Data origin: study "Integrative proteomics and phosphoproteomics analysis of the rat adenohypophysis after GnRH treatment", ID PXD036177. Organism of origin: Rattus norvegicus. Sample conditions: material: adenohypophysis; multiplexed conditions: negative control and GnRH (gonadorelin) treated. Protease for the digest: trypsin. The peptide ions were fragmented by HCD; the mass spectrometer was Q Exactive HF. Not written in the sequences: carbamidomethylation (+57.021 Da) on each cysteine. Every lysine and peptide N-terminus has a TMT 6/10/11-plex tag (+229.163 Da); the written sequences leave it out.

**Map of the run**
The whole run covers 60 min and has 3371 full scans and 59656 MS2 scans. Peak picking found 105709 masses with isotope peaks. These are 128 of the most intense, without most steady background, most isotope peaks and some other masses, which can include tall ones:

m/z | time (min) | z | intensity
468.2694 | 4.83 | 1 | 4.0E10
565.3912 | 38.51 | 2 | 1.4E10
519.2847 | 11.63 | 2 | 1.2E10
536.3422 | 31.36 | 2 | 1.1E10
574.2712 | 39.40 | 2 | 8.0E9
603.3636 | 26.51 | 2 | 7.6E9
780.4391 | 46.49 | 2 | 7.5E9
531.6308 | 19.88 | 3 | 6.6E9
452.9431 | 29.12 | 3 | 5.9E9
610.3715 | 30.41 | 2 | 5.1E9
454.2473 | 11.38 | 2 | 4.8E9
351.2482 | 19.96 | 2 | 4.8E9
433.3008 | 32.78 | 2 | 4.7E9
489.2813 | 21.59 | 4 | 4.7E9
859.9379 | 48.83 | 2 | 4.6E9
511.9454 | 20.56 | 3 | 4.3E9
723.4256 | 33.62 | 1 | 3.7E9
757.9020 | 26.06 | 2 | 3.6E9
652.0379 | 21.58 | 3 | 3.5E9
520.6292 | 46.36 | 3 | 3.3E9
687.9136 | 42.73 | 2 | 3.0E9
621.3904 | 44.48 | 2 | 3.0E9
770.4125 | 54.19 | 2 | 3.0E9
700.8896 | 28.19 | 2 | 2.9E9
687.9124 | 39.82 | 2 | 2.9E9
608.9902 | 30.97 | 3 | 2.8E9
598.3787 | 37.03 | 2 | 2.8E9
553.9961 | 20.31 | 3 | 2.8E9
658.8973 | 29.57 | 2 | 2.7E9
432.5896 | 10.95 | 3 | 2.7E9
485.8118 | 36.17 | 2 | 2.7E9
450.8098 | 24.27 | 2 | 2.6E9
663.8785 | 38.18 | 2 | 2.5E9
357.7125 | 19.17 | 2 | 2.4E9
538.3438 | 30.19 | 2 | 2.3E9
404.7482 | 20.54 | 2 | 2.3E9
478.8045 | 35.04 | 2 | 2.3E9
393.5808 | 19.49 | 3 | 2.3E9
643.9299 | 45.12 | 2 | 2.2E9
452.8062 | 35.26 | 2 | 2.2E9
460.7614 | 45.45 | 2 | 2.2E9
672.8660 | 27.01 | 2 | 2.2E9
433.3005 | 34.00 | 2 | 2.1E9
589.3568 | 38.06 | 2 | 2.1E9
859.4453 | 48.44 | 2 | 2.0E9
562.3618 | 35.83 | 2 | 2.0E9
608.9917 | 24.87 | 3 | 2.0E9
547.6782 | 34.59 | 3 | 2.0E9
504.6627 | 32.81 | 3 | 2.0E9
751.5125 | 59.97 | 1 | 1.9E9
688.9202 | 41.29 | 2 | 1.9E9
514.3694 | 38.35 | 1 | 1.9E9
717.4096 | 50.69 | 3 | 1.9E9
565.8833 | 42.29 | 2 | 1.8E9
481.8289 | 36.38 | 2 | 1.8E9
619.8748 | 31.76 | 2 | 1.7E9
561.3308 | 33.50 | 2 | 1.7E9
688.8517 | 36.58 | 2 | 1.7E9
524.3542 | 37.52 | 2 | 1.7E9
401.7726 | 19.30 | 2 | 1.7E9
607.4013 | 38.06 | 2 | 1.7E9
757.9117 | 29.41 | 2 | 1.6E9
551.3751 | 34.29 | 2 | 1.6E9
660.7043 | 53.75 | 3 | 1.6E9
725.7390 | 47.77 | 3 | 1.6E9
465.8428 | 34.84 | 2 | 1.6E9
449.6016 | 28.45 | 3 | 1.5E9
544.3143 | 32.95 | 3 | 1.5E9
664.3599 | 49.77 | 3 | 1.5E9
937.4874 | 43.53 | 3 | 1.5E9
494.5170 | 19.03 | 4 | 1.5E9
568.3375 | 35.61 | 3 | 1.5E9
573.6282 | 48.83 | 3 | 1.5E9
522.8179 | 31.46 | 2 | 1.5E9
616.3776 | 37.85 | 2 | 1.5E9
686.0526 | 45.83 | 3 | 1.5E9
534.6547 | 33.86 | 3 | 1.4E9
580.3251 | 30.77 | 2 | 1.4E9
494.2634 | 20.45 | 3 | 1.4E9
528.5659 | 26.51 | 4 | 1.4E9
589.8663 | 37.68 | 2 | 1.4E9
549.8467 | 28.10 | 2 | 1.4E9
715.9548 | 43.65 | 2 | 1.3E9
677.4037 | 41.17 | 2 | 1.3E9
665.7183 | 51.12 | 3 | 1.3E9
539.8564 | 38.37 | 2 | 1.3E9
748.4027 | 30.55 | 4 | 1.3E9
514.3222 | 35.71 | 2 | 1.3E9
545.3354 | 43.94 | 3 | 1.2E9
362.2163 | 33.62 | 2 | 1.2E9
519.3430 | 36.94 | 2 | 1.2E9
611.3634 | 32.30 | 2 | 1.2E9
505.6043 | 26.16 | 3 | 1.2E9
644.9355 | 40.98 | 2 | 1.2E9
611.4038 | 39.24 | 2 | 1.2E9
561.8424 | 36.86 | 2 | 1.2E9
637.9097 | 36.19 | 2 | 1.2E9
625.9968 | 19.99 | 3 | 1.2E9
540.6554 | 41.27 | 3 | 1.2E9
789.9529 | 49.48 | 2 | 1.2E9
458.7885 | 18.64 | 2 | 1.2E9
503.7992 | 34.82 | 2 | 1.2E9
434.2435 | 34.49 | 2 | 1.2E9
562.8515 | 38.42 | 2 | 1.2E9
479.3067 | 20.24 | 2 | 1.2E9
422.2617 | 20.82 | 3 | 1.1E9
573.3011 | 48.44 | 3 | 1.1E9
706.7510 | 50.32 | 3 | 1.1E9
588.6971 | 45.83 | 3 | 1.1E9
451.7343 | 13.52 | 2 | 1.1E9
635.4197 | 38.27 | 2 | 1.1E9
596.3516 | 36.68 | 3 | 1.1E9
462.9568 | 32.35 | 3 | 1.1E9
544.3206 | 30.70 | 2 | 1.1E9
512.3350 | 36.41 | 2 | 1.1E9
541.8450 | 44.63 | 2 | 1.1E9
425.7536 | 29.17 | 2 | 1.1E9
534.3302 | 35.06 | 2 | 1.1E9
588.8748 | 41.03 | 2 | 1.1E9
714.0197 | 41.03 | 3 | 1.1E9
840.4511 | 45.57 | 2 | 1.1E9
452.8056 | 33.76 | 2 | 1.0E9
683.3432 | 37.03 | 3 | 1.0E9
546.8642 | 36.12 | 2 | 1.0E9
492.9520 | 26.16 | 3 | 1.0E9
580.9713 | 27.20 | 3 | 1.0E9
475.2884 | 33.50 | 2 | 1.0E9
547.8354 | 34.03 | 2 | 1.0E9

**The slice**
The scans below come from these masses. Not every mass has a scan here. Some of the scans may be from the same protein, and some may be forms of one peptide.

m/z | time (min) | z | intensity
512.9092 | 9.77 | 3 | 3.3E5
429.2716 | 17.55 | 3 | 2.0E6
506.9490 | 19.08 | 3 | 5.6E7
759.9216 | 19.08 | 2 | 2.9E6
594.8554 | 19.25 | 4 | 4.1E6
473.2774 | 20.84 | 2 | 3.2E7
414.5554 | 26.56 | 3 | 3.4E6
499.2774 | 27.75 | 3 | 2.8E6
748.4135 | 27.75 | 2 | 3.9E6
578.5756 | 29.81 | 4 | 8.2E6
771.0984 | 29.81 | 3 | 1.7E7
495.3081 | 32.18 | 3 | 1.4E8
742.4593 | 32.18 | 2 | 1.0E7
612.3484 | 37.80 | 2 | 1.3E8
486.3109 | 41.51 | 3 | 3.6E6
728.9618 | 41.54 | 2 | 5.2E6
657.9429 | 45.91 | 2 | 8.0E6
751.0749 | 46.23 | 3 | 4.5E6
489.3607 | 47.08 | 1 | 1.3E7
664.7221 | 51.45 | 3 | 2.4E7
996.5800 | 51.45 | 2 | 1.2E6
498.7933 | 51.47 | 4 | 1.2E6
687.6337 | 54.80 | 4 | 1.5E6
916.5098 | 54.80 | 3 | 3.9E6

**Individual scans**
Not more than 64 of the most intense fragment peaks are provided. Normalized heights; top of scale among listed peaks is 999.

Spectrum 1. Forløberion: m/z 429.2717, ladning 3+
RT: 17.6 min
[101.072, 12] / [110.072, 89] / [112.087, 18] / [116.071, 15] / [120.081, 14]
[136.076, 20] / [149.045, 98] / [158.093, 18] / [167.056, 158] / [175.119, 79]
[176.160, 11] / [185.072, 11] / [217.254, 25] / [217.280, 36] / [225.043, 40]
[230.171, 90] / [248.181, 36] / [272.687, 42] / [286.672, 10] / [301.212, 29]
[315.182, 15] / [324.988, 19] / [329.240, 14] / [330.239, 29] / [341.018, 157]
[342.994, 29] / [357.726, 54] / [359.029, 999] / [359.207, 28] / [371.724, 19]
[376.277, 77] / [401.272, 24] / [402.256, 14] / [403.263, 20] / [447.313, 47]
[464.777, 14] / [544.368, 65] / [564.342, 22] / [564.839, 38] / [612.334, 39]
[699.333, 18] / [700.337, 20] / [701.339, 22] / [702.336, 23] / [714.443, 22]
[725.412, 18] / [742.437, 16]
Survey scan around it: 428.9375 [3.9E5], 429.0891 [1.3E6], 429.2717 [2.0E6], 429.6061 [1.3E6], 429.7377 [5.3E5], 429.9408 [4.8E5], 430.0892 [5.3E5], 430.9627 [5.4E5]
Sequences that fit: {"REGGLPAK": "high"}
Source protein: Biorientation of chromosomes in cell division 1-like 1 (Bod1l1, M0RC54)
Peak annotations: 112.09 = Imm-R-NH3 | 230.17 = intact tag | 272.69 = y3 2+ | 286.67 = b3 2+ | 315.18 = b4 2+ | 371.72 = b5 2+ | 376.28 = y1 | 447.31 = y2 | 544.37 = y3 | 612.33 = b4-NH3 | 714.44 = a5 | 725.41 = b5-NH3 | 742.44 = b5

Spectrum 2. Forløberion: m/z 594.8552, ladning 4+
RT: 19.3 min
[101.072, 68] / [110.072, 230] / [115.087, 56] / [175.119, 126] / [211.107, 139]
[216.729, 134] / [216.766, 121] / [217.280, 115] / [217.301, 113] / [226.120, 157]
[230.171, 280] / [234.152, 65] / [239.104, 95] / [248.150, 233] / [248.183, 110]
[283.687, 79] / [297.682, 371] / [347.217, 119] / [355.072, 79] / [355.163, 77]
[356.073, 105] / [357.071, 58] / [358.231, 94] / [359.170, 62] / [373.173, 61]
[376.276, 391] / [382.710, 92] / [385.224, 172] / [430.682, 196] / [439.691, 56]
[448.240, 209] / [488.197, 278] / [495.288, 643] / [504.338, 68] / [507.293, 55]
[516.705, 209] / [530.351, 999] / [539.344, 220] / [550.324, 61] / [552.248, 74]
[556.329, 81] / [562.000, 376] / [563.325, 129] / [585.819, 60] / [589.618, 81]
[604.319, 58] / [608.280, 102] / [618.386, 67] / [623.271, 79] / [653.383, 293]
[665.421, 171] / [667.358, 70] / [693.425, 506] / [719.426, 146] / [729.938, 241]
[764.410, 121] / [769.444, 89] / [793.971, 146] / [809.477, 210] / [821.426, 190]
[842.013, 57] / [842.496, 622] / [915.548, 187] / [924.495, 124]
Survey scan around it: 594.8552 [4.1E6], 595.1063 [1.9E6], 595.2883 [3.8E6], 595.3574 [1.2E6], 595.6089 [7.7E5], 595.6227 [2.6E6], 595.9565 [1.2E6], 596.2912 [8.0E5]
Sequences that fit: {"QHVVPQEGKPVTNQK": "very high"}
Source protein: Bleomycin hydrolase (Blmh, P70645)
Peak annotations: 101.07 = Imm-Q | 110.07 = Imm-H | 226.12 = internal PQ | 230.17 = intact tag | 248.15 = b2 2+ | 297.68 = b3 2+ | 347.22 = b4 2+ | 355.16 = internal PQE | 358.23 = b1 | 376.28 = y1 | 495.29 = b2 | 504.34 = y2 | 562.00 = y11 3+ | 618.39 = y3 | 665.42 = y8 2+ | 693.43 = b4 | 719.43 = y4 | 729.94 = y9 2+ | 769.44 = internal PQEGK | 793.97 = y10 2+ | 842.50 = y11 2+ | 915.55 = y6

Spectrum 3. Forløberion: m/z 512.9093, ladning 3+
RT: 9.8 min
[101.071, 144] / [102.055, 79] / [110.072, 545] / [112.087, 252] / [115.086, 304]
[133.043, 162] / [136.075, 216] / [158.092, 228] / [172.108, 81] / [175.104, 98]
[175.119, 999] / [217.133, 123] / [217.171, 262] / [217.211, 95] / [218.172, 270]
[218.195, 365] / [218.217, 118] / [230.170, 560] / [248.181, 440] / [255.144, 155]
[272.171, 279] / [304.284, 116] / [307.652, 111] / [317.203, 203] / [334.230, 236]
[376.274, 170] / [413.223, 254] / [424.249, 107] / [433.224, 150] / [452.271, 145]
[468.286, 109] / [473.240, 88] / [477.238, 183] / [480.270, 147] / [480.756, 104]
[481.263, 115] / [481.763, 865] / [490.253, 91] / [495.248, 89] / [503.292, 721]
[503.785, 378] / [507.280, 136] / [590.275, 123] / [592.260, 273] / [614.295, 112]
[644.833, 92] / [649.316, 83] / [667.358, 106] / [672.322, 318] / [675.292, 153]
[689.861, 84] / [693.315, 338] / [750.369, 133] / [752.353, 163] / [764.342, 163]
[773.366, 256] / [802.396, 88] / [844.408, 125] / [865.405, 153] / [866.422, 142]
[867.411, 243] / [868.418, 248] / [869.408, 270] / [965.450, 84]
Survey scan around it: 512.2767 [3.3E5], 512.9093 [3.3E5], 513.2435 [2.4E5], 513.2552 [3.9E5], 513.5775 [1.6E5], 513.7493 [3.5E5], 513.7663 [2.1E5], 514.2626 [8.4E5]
Sequences that fit: {"SCN(+0.98)TATCVTHR": "very high"}
Source protein: Calcitonin gene-related peptide 2 (Calcb, P10093) (or a close relative)
Peak annotations: 110.07 = Imm-H | 112.09 = Imm-R-NH3 | 133.04 = Imm-C(cam) | 158.09 = y1-NH3 | 175.12 = y1 | 230.17 = intact tag | 317.20 = b1 | 413.22 = y3 | 473.24 = y8 2+ | 477.24 = b2 | 592.26 = b3 | 672.32 = y5 | 675.29 = b4-H2O | 693.32 = b4 | 764.34 = b5 | 773.37 = y6 | 844.41 = y7 | 865.41 = b6

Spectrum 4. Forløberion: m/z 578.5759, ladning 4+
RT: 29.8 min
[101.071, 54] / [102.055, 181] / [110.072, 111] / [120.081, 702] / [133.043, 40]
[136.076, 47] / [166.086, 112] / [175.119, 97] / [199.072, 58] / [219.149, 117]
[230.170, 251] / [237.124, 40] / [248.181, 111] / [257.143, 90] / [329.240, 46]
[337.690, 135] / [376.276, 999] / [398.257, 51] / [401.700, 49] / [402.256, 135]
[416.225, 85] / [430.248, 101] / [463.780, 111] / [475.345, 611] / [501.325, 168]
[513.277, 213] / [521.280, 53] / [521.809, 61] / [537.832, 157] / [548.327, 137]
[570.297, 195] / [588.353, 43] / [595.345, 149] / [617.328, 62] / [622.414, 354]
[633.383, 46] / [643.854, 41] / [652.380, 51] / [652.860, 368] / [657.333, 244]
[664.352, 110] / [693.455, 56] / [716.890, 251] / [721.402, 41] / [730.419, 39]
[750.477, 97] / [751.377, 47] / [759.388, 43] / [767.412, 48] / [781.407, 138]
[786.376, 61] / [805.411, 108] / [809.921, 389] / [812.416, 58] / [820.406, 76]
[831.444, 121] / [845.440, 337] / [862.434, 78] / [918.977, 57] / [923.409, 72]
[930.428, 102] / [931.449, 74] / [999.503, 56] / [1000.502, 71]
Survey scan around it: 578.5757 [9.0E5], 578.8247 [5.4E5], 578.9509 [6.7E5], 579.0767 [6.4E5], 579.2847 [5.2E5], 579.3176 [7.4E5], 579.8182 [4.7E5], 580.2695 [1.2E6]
Sequences that fit: {"TAVSEKDDQEGAFVK": "very high"}
Source protein: Bleomycin hydrolase (Blmh, P70645)
Peak annotations: 101.07 = Imm-Q | 102.06 = Imm-E | 120.08 = Imm-F | 230.17 = intact tag | 376.28 = y1 | 402.26 = b2 | 475.35 = y2 | 501.33 = b3 | 537.83 = b6 2+ | 588.35 = b4 | 595.35 = b7 2+ | 622.41 = y3 | 643.85 = b8-H2O 2+ | 652.86 = b8 2+ | 693.46 = y4 | 716.89 = b9 2+ | 750.48 = y5 | 781.41 = b10 2+ | 809.92 = b11 2+ | 845.44 = b12 2+ | 918.98 = b13 2+

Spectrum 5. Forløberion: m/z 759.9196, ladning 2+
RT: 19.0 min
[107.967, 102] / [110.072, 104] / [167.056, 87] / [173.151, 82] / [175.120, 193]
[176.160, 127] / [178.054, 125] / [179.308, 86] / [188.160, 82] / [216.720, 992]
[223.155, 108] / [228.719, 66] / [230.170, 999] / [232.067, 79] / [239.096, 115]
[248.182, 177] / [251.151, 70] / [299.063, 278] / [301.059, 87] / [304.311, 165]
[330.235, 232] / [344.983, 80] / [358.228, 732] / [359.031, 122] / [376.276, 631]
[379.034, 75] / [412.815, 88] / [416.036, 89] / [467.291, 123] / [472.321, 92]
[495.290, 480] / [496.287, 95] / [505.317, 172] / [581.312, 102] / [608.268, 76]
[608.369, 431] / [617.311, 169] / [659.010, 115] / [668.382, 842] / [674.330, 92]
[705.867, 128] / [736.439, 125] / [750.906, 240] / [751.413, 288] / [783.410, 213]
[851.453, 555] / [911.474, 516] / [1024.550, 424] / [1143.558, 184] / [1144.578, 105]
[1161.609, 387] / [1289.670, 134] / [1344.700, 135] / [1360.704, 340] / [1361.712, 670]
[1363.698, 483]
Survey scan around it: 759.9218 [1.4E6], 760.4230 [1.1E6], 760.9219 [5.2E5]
Sequences that fit: {"QHLQDYEK": "very high"}
Source protein: Protein phosphatase 1L (Ppm1l, A6J5N2)
Peak annotations: 110.07 = Imm-H | 223.16 = internal HL-CO | 230.17 = intact tag | 251.15 = internal HL | 330.24 = a1 | 358.23 = b1 | 376.28 = y1 | 467.29 = a2 | 495.29 = b2 | 505.32 = y2 | 581.31 = y7 2+ | 608.37 = b3 | 668.38 = y3 | 736.44 = b4 | 750.91 = parent-H2O 2+ | 751.41 = parent-NH3 2+ | 783.41 = y4 | 851.45 = b5 | 911.47 = y5 | 1024.55 = y6 | 1143.56 = b7 | 1144.58 = y7-NH3 | 1161.61 = y7

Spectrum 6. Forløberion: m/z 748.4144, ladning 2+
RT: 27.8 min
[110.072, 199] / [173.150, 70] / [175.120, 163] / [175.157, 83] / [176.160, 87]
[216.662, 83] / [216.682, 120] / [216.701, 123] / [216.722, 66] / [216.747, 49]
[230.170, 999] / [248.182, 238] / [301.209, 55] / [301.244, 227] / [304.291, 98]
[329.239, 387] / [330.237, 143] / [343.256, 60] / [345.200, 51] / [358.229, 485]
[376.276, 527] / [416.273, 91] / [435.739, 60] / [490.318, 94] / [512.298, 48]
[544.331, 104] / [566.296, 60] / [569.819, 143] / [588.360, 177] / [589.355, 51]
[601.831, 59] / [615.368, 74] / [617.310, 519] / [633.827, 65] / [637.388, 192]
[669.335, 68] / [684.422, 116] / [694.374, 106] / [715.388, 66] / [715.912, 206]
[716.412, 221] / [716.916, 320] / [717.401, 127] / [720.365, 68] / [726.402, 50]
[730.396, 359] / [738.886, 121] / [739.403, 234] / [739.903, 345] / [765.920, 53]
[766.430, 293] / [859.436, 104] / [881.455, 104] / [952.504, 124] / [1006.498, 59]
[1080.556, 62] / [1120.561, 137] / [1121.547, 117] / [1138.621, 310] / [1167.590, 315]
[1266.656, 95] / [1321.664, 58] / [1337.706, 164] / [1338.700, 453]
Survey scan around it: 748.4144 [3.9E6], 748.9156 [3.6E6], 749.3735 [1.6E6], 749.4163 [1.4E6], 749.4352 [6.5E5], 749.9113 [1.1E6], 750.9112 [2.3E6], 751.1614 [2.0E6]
Sequences that fit: {"VSQADEFNK": "very high"}
Source protein: Biorientation of chromosomes in cell division 1-like 1 (Bod1l1, M0RC54)
Peak annotations: 230.17 = intact tag | 301.24 = a1 | 329.24 = b1 | 376.28 = y1 | 416.27 = b2 | 490.32 = y2 | 544.33 = b3 | 615.37 = b4 | 637.39 = y3 | 730.40 = b5 | 739.40 = parent-H2O 2+ | 739.90 = parent-NH3 2+ | 766.43 = y4 | 859.44 = b6 | 881.46 = y5 | 952.50 = y6 | 1006.50 = b7 | 1080.56 = y7 | 1120.56 = b8 | 1167.59 = y8

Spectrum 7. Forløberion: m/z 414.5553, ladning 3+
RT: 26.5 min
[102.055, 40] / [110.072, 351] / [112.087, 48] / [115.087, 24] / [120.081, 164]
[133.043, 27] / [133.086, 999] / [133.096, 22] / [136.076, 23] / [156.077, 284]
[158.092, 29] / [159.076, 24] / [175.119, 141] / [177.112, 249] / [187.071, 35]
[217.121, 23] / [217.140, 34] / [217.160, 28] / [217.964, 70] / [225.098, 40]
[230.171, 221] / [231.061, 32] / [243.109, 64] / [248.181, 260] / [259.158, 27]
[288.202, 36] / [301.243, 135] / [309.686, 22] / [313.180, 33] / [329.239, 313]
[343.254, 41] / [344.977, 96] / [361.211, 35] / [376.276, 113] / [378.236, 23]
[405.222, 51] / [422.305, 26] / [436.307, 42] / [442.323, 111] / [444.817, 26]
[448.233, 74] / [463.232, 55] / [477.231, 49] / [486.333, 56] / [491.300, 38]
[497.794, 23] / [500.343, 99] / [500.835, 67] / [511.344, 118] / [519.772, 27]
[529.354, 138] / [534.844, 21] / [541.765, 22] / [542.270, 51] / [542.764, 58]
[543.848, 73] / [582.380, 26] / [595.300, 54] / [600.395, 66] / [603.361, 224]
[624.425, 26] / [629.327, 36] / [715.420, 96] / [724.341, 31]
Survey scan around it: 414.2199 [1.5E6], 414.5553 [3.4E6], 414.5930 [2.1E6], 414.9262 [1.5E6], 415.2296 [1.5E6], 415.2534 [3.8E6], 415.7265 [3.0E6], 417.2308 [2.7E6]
Sequences that fit: {"MREFCIR picked at isotope +1": "high"}
Source protein: Bleomycin hydrolase (Blmh, P70645)
Peak annotations: 102.06 = Imm-E | 112.09 = Imm-R-NH3 | 120.08 = Imm-F | 133.04 = Imm-C(cam) | 158.09 = y1-NH3 | 175.12 = y1 | 230.17 = intact tag | 259.16 = b2 2+ | 288.20 = y2 | 361.21 = b1 | 448.23 = y3 | 477.23 = b5 2+ | 595.30 = y4 | 629.33 = b3-NH3 | 724.34 = y5

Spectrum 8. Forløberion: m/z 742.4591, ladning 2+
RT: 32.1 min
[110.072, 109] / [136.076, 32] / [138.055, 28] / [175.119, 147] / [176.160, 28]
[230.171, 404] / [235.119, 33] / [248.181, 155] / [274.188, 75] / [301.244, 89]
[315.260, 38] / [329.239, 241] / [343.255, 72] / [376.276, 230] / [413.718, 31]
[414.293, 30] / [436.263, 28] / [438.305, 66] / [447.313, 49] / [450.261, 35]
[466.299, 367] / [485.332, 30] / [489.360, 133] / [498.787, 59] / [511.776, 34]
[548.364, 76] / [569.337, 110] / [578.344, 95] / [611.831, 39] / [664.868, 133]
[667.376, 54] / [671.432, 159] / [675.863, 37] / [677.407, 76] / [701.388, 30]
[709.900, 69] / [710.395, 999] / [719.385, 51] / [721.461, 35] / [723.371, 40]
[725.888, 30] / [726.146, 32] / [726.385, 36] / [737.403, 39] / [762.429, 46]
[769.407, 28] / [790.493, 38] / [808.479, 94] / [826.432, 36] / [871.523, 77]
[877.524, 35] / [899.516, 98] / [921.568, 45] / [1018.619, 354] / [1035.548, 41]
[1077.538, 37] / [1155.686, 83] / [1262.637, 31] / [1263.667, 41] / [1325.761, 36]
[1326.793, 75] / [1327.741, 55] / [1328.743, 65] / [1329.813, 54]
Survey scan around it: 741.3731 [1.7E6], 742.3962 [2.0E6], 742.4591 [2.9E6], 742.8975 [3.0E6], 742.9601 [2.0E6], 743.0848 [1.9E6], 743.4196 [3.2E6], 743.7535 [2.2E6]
Sequences that fit: {"VHPISTMIK": "very high"}
Source protein: L-lactate dehydrogenase A chain (Ldha, P04642)
Peak annotations: 110.07 = Imm-H | 230.17 = intact tag | 301.24 = a1 | 329.24 = b1 | 376.28 = y1 | 438.31 = a2 | 466.30 = b2 | 489.36 = y2 | 569.34 = y8-H2O 2+ | 578.34 = y8 2+ | 808.48 = y5 | 921.57 = y6 | 1018.62 = y7 | 1155.69 = y8
Probable co-eluting peptide: DREVGIPPEQSLETAK/3 at m/z 743.08, with 447.31 = y2 | 548.36 = y3 | 677.41 = y4 | 790.49 = y5 | 877.52 = y6 | 899.52 = b6

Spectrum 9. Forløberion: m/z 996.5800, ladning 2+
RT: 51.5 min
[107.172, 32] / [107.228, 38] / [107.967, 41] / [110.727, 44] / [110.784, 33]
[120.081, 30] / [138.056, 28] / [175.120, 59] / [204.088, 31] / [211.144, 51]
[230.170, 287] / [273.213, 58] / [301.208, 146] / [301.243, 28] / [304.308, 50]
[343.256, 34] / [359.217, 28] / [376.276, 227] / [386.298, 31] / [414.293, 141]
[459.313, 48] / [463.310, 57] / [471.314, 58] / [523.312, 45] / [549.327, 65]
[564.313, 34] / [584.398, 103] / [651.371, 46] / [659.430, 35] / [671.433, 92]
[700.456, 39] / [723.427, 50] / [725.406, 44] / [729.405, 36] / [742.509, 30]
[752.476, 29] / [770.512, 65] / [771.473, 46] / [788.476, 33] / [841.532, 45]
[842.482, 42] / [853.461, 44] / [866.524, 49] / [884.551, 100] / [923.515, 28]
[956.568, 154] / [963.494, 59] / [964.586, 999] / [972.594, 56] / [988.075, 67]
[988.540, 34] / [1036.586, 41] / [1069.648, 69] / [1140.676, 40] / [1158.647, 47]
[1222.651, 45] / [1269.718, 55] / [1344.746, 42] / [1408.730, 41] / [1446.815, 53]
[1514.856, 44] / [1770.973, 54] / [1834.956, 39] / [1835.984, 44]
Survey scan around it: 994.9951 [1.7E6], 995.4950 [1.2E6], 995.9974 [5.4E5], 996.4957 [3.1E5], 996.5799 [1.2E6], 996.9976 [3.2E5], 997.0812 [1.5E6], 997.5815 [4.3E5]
Sequences that fit: {"AIGLSVADLAESIM(+15.99)K": "very high"}
Source protein: L-lactate dehydrogenase A chain (Ldha, P04642)
Peak annotations: 230.17 = intact tag | 273.21 = a1 | 301.21 = b1 | 376.28 = y1 | 386.30 = a2 | 414.29 = b2 | 459.31 = y2-CH4SO | 471.31 = b3 | 523.31 = y2 | 584.40 = b4 | 659.43 = y4-CH4SO | 671.43 = b5 | 723.43 = y4 | 752.48 = b6-H2O | 770.51 = b6 | 788.48 = y5-CH4SO | 841.53 = b7 | 923.52 = y6 | 956.57 = b8 | 972.59 = y7-CH4SO | 988.08 = parent-NH3 2+ | 1036.59 = y7 | 1069.65 = b9 | 1140.68 = b10 | 1222.65 = y9 | 1269.72 = b11 | 1408.73 = y11 | 1514.86 = y13-CH4SO

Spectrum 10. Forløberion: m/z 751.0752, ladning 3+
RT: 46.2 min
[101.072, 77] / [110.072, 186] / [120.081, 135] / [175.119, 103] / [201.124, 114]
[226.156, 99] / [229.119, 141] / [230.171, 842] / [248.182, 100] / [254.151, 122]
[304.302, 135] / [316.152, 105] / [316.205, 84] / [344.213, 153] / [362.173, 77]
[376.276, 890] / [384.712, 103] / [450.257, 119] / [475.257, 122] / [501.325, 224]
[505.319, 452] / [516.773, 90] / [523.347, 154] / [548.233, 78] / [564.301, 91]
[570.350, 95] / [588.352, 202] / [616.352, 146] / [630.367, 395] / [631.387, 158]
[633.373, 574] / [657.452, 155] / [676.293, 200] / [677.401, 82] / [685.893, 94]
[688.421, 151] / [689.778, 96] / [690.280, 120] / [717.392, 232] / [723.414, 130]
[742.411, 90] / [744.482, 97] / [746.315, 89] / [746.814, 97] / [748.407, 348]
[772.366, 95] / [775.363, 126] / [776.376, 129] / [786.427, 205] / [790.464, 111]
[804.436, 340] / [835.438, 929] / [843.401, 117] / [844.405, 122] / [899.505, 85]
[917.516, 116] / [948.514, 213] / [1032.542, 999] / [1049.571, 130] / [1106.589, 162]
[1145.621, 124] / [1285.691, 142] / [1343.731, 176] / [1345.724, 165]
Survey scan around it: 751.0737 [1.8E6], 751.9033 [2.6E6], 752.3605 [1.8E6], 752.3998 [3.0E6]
Sequences that fit: {"SALESSLDLGTLSDQEK": "very high"}
Source protein: Calcitonin gene-related peptide 2 (Calcb, P10093)
Peak annotations: 101.07 = Imm-Q | 201.12 = internal SL | 229.12 = internal LD | 230.17 = intact tag | 316.15 = internal SLD | 376.28 = y1 | 501.33 = b3 | 505.32 = y2 | 516.77 = y7-NH3 2+ | 616.35 = y3-NH3 | 630.37 = b4 | 633.37 = y3 | 717.39 = b5 | 748.41 = y4 | 786.43 = b6-H2O | 804.44 = b6 | 835.44 = y5 | 899.51 = b7-H2O | 917.52 = b7 | 948.51 = y6 | 1032.54 = b8 | 1049.57 = y7 | 1106.59 = y8 | 1145.62 = b9 | 1285.69 = b11-H2O

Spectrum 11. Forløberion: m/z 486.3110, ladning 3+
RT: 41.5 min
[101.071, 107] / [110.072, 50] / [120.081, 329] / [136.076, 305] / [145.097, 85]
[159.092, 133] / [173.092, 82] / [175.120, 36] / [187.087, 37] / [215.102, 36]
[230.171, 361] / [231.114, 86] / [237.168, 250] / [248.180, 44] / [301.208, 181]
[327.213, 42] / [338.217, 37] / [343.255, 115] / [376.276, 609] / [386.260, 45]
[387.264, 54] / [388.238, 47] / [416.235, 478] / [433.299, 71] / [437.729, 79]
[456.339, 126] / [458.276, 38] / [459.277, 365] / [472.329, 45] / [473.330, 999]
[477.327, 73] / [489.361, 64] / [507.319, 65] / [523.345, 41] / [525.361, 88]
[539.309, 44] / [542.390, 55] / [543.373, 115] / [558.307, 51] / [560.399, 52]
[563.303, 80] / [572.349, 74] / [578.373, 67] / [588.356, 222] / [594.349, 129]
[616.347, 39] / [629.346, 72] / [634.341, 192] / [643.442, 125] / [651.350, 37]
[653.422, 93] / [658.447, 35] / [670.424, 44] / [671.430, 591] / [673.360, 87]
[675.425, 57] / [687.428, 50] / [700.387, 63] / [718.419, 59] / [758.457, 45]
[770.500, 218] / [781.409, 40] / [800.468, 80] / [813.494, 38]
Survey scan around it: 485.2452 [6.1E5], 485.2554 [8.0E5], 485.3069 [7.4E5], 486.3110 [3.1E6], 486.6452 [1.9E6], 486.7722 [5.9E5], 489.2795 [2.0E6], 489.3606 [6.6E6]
Sequences that fit: {"IISQVVDPK": "very high"}
Source protein: Biorientation of chromosomes in cell division 1-like 1 (Bod1l1, M0RC54)
Peak annotations: 101.07 = Imm-Q | 215.10 = internal VD | 230.17 = intact tag | 237.17 = y2 2+ | 343.26 = b1 | 376.28 = y1 | 456.34 = b2 | 473.33 = y2 | 525.36 = b3-H2O | 543.37 = b3 | 588.36 = y3 | 653.42 = b4-H2O | 671.43 = b4 | 687.43 = y4 | 770.50 = b5

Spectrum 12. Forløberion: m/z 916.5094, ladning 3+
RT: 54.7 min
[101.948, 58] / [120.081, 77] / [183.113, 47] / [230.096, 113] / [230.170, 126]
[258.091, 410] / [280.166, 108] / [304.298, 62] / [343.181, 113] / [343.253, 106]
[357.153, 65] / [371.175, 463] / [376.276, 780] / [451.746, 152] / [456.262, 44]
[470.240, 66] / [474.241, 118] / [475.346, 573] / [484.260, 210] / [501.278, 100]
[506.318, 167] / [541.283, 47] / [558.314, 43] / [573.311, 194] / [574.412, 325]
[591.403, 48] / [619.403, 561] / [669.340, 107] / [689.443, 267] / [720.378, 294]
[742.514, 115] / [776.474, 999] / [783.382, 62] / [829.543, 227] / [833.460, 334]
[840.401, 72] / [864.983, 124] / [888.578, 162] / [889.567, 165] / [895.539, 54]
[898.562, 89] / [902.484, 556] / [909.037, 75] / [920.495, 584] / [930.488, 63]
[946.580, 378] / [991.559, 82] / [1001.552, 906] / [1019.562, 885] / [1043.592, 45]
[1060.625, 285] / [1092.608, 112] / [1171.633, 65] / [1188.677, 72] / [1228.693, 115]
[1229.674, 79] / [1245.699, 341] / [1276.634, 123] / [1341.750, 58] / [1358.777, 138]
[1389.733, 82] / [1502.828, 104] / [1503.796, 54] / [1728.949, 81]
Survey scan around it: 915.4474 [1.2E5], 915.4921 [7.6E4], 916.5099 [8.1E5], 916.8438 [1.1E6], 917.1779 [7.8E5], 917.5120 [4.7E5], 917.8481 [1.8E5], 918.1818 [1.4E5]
Sequences that fit: {"EDVFLSVPCILGQNGISDVVK": "very high"}
Source protein: L-lactate dehydrogenase A chain (Ldha, P04642)
Peak annotations: 120.08 = Imm-F | 230.10 = internal PC-CO | 230.17 = intact tag | 258.09 = internal PC | 357.15 = internal GQNG | 371.18 = internal PCI | 376.28 = y1 | 474.24 = b2 | 475.35 = y2 | 484.26 = internal PCIL | 541.28 = internal PCILG | 573.31 = b3 | 574.41 = y3 | 669.34 = internal PCILGQ | 689.44 = y4 | 720.38 = b4 | 776.47 = y5 | 833.46 = b5 | 864.98 = y14 2+ | 889.57 = y6 | 902.48 = b6-H2O | 920.50 = b6 | 946.58 = y7 | 1001.55 = b7-H2O | 1019.56 = b7 | 1043.59 = y8-NH3 | 1060.63 = y8 | 1188.68 = y9 | 1228.69 = y10-NH3 | 1245.70 = y10 | 1276.63 = b9 | 1341.75 = y11-NH3 | 1358.78 = y11 | 1389.73 = b10 | 1502.83 = b11 | 1728.95 = y14

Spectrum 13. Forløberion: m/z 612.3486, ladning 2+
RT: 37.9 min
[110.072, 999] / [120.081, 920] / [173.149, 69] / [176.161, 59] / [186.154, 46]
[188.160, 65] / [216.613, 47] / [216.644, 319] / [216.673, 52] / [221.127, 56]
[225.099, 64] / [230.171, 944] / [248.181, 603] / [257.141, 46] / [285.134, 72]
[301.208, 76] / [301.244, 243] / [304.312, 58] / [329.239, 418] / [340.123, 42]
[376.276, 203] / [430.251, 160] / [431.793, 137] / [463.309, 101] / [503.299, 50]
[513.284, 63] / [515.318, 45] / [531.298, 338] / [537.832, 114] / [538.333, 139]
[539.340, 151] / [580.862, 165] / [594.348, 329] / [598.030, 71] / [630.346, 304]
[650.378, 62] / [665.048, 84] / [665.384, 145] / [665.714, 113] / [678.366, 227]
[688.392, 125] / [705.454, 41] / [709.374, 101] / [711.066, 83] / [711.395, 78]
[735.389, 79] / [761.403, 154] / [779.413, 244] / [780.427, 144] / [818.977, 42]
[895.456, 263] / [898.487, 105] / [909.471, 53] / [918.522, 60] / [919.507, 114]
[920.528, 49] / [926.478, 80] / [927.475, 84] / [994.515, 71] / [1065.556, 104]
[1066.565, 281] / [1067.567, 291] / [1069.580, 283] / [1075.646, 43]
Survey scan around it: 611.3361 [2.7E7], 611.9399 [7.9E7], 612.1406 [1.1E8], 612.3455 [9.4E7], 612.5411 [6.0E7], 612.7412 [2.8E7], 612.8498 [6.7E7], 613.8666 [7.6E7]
Sequences that fit: {"VAT(-18.01)M(+15.99)MSK": "high"}
Source protein: F-box only protein 30 (Fbxo30, Q5XI67)
Peak annotations: 230.17 = intact tag | 301.24 = a1 | 329.24 = b1 | 376.28 = y1 | 463.31 = y2 | 594.35 = y3 | 630.35 = b4 | 895.46 = y6

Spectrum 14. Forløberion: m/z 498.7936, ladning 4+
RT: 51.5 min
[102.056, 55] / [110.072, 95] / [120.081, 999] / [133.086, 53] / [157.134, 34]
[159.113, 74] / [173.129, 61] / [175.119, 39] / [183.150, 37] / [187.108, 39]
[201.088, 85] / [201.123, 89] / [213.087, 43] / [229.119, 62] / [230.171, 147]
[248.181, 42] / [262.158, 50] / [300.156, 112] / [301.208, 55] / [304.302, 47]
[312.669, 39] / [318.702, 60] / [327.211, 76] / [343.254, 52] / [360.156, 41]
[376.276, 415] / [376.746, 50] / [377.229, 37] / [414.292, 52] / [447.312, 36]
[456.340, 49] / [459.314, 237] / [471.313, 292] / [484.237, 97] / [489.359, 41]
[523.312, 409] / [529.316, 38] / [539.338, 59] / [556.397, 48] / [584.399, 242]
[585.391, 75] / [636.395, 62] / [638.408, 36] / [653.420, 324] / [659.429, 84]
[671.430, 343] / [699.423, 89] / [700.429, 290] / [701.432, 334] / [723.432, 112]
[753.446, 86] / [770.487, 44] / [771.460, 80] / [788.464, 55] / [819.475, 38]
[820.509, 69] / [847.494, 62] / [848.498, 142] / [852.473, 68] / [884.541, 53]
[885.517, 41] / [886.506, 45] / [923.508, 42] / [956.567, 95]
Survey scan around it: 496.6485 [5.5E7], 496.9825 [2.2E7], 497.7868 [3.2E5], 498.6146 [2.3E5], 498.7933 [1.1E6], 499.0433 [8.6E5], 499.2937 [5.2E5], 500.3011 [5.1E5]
The same neutral mass as scan 9, at another charge and at about the same time. Recurring here: that scan's b3, b4, b5, b8, y1, y2, y4 and y6.
Sequences that fit: {"AIGLSVADLAESIM(+15.99)K": "very high"}
Source protein: L-lactate dehydrogenase A chain (Ldha, P04642)
Peak annotations: 102.06 = Imm-E | 230.17 = intact tag | 262.16 = y2 2+ | 300.16 = internal ADL | 301.21 = b1 | 318.70 = y3 2+ | 376.28 = y1 | 414.29 = b2 | 459.31 = y2-CH4SO | 471.31 = b3 | 523.31 = y2 | 584.40 = b4 | 636.40 = y3 | 653.42 = b5-H2O | 659.43 = y4-CH4SO | 671.43 = b5 | 723.43 = y4 | 852.47 = y5 | 923.51 = y6 | 956.57 = b8

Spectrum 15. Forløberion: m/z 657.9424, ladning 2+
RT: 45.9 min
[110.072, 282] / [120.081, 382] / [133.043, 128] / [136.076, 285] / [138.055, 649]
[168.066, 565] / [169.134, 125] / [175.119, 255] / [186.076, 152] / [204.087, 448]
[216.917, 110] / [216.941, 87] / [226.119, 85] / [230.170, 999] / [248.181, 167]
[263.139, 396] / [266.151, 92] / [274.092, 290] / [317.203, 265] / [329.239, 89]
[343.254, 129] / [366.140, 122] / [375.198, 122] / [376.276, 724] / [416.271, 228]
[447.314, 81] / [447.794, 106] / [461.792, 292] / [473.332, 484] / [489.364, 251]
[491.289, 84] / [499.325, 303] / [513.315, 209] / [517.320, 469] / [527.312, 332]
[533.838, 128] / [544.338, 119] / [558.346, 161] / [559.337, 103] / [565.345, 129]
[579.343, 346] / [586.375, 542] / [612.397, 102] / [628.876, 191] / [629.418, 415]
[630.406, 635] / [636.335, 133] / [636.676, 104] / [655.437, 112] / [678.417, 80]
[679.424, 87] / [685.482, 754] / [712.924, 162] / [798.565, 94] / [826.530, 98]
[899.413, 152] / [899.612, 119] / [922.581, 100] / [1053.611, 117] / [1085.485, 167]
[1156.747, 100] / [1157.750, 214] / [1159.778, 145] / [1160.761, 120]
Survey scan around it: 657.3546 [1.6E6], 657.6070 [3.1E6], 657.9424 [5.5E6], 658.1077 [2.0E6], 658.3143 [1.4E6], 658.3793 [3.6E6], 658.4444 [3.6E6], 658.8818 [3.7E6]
Sequences that fit: {"SVTLPVLK": "very high"}
Source protein: RNA helicase (Dhx58, D3ZD46)
Peak annotations: 230.17 = intact tag | 317.20 = b1 | 376.28 = y1 | 416.27 = b2 | 489.36 = y2 | 517.32 = b3 | 612.40 = b4-H2O | 630.41 = b4 | 685.48 = y4 | 798.57 = y5 | 826.53 = b6 | 899.61 = y6

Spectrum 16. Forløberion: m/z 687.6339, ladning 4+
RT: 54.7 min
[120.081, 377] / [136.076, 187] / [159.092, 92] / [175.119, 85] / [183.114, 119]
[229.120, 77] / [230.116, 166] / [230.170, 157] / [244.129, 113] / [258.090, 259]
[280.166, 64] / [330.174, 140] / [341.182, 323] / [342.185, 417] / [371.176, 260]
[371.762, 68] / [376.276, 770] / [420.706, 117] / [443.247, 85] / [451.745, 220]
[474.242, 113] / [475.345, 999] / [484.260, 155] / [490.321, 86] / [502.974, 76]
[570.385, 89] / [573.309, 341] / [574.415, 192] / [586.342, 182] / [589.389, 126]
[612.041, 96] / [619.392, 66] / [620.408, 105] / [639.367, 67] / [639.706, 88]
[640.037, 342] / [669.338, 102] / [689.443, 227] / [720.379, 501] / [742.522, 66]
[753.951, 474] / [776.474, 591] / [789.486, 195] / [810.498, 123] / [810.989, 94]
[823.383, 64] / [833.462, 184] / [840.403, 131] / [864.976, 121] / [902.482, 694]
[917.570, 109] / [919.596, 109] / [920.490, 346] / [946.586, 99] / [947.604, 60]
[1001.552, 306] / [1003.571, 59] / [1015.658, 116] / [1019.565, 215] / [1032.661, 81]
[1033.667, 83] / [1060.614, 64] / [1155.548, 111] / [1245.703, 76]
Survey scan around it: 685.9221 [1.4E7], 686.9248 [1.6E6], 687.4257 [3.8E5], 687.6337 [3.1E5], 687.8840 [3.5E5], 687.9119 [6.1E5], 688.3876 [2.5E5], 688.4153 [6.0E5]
Same neutral mass as scan 12, at another charge and at about the same time. The peaks in common include scan 12's y2, y3, y4, y5, y7, y8, y10 and y14 2+.
Sequences that fit: {"EDVFLSVPCILGQNGISDVVK": "very high"}
Source protein: L-lactate dehydrogenase A chain (Ldha, P04642)
Peak annotations: 120.08 = Imm-F | 230.17 = intact tag | 258.09 = internal PC | 371.18 = internal PCI | 376.28 = y1 | 474.24 = b2 | 475.35 = y2 | 484.26 = internal PCIL | 573.31 = b3 | 574.42 = y3 | 669.34 = internal PCILGQ | 689.44 = y4 | 720.38 = b4 | 776.47 = y5 | 833.46 = b5 | 864.98 = y14 2+ | 902.48 = b6-H2O | 920.49 = b6 | 946.59 = y7 | 1001.55 = b7-H2O | 1019.57 = b7 | 1060.61 = y8 | 1245.70 = y10

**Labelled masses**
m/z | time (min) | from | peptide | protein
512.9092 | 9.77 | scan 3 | SCN(+0.98)TATCVTHR | Calcb (or a close relative)
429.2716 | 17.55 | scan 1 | REGGLPAK | Bod1l1
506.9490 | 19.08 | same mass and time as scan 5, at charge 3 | QHLQDYEK | Ppm1l
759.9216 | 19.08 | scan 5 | QHLQDYEK | Ppm1l
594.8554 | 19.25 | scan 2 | QHVVPQEGKPVTNQK | Blmh
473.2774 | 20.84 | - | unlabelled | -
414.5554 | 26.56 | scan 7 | MREFCIR picked at isotope +1 | Blmh
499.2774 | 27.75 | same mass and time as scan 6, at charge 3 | VSQADEFNK | Bod1l1
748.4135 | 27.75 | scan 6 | VSQADEFNK | Bod1l1
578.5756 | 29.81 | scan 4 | TAVSEKDDQEGAFVK | Blmh
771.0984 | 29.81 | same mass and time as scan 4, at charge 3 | TAVSEKDDQEGAFVK | Blmh
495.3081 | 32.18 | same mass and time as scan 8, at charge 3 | VHPISTMIK | Ldha
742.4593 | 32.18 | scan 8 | VHPISTMIK | Ldha
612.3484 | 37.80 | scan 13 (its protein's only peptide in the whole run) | VAT(-18.01)M(+15.99)MSK | Fbxo30 (rests on one peptide)
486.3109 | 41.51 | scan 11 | IISQVVDPK | Bod1l1
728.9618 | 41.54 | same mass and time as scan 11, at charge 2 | IISQVVDPK | Bod1l1
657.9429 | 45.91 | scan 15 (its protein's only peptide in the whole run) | SVTLPVLK | Dhx58 (rests on one peptide)
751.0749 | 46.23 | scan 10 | SALESSLDLGTLSDQEK | Calcb
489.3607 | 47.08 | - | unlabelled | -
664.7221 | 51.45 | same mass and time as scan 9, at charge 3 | AIGLSVADLAESIM(+15.99)K | Ldha
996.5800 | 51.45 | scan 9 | AIGLSVADLAESIM(+15.99)K | Ldha
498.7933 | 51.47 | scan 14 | AIGLSVADLAESIM(+15.99)K | Ldha
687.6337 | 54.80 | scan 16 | EDVFLSVPCILGQNGISDVVK | Ldha
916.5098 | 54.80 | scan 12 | EDVFLSVPCILGQNGISDVVK | Ldha

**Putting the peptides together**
- Scans 1, 6 and 11: 3 peptides of Biorientation of chromosomes in cell division 1-like 1 (Bod1l1, M0RC54). These scans cover residues 132-140, 2542-2549 and 2855-2863 of its 3039 residues.
- Scans 2, 4 and 7: 3 peptides of Bleomycin hydrolase (Blmh, P70645). These scans cover residues 54-68, 185-191 and 377-391 of its 454 residues.
- Scans 3 and 10: 2 peptides of Calcitonin gene-related peptide 2 (Calcb, P10093). These scans cover residues 31-47 and 89-99 of its 134 residues. 1 of the peptides could also come from a close relative.
- Scans 8, 9, 12, 14 and 16: 3 peptides of L-lactate dehydrogenase A chain (Ldha, P04642). These scans cover residues 251-265, 270-278 and 285-305 of its 332 residues.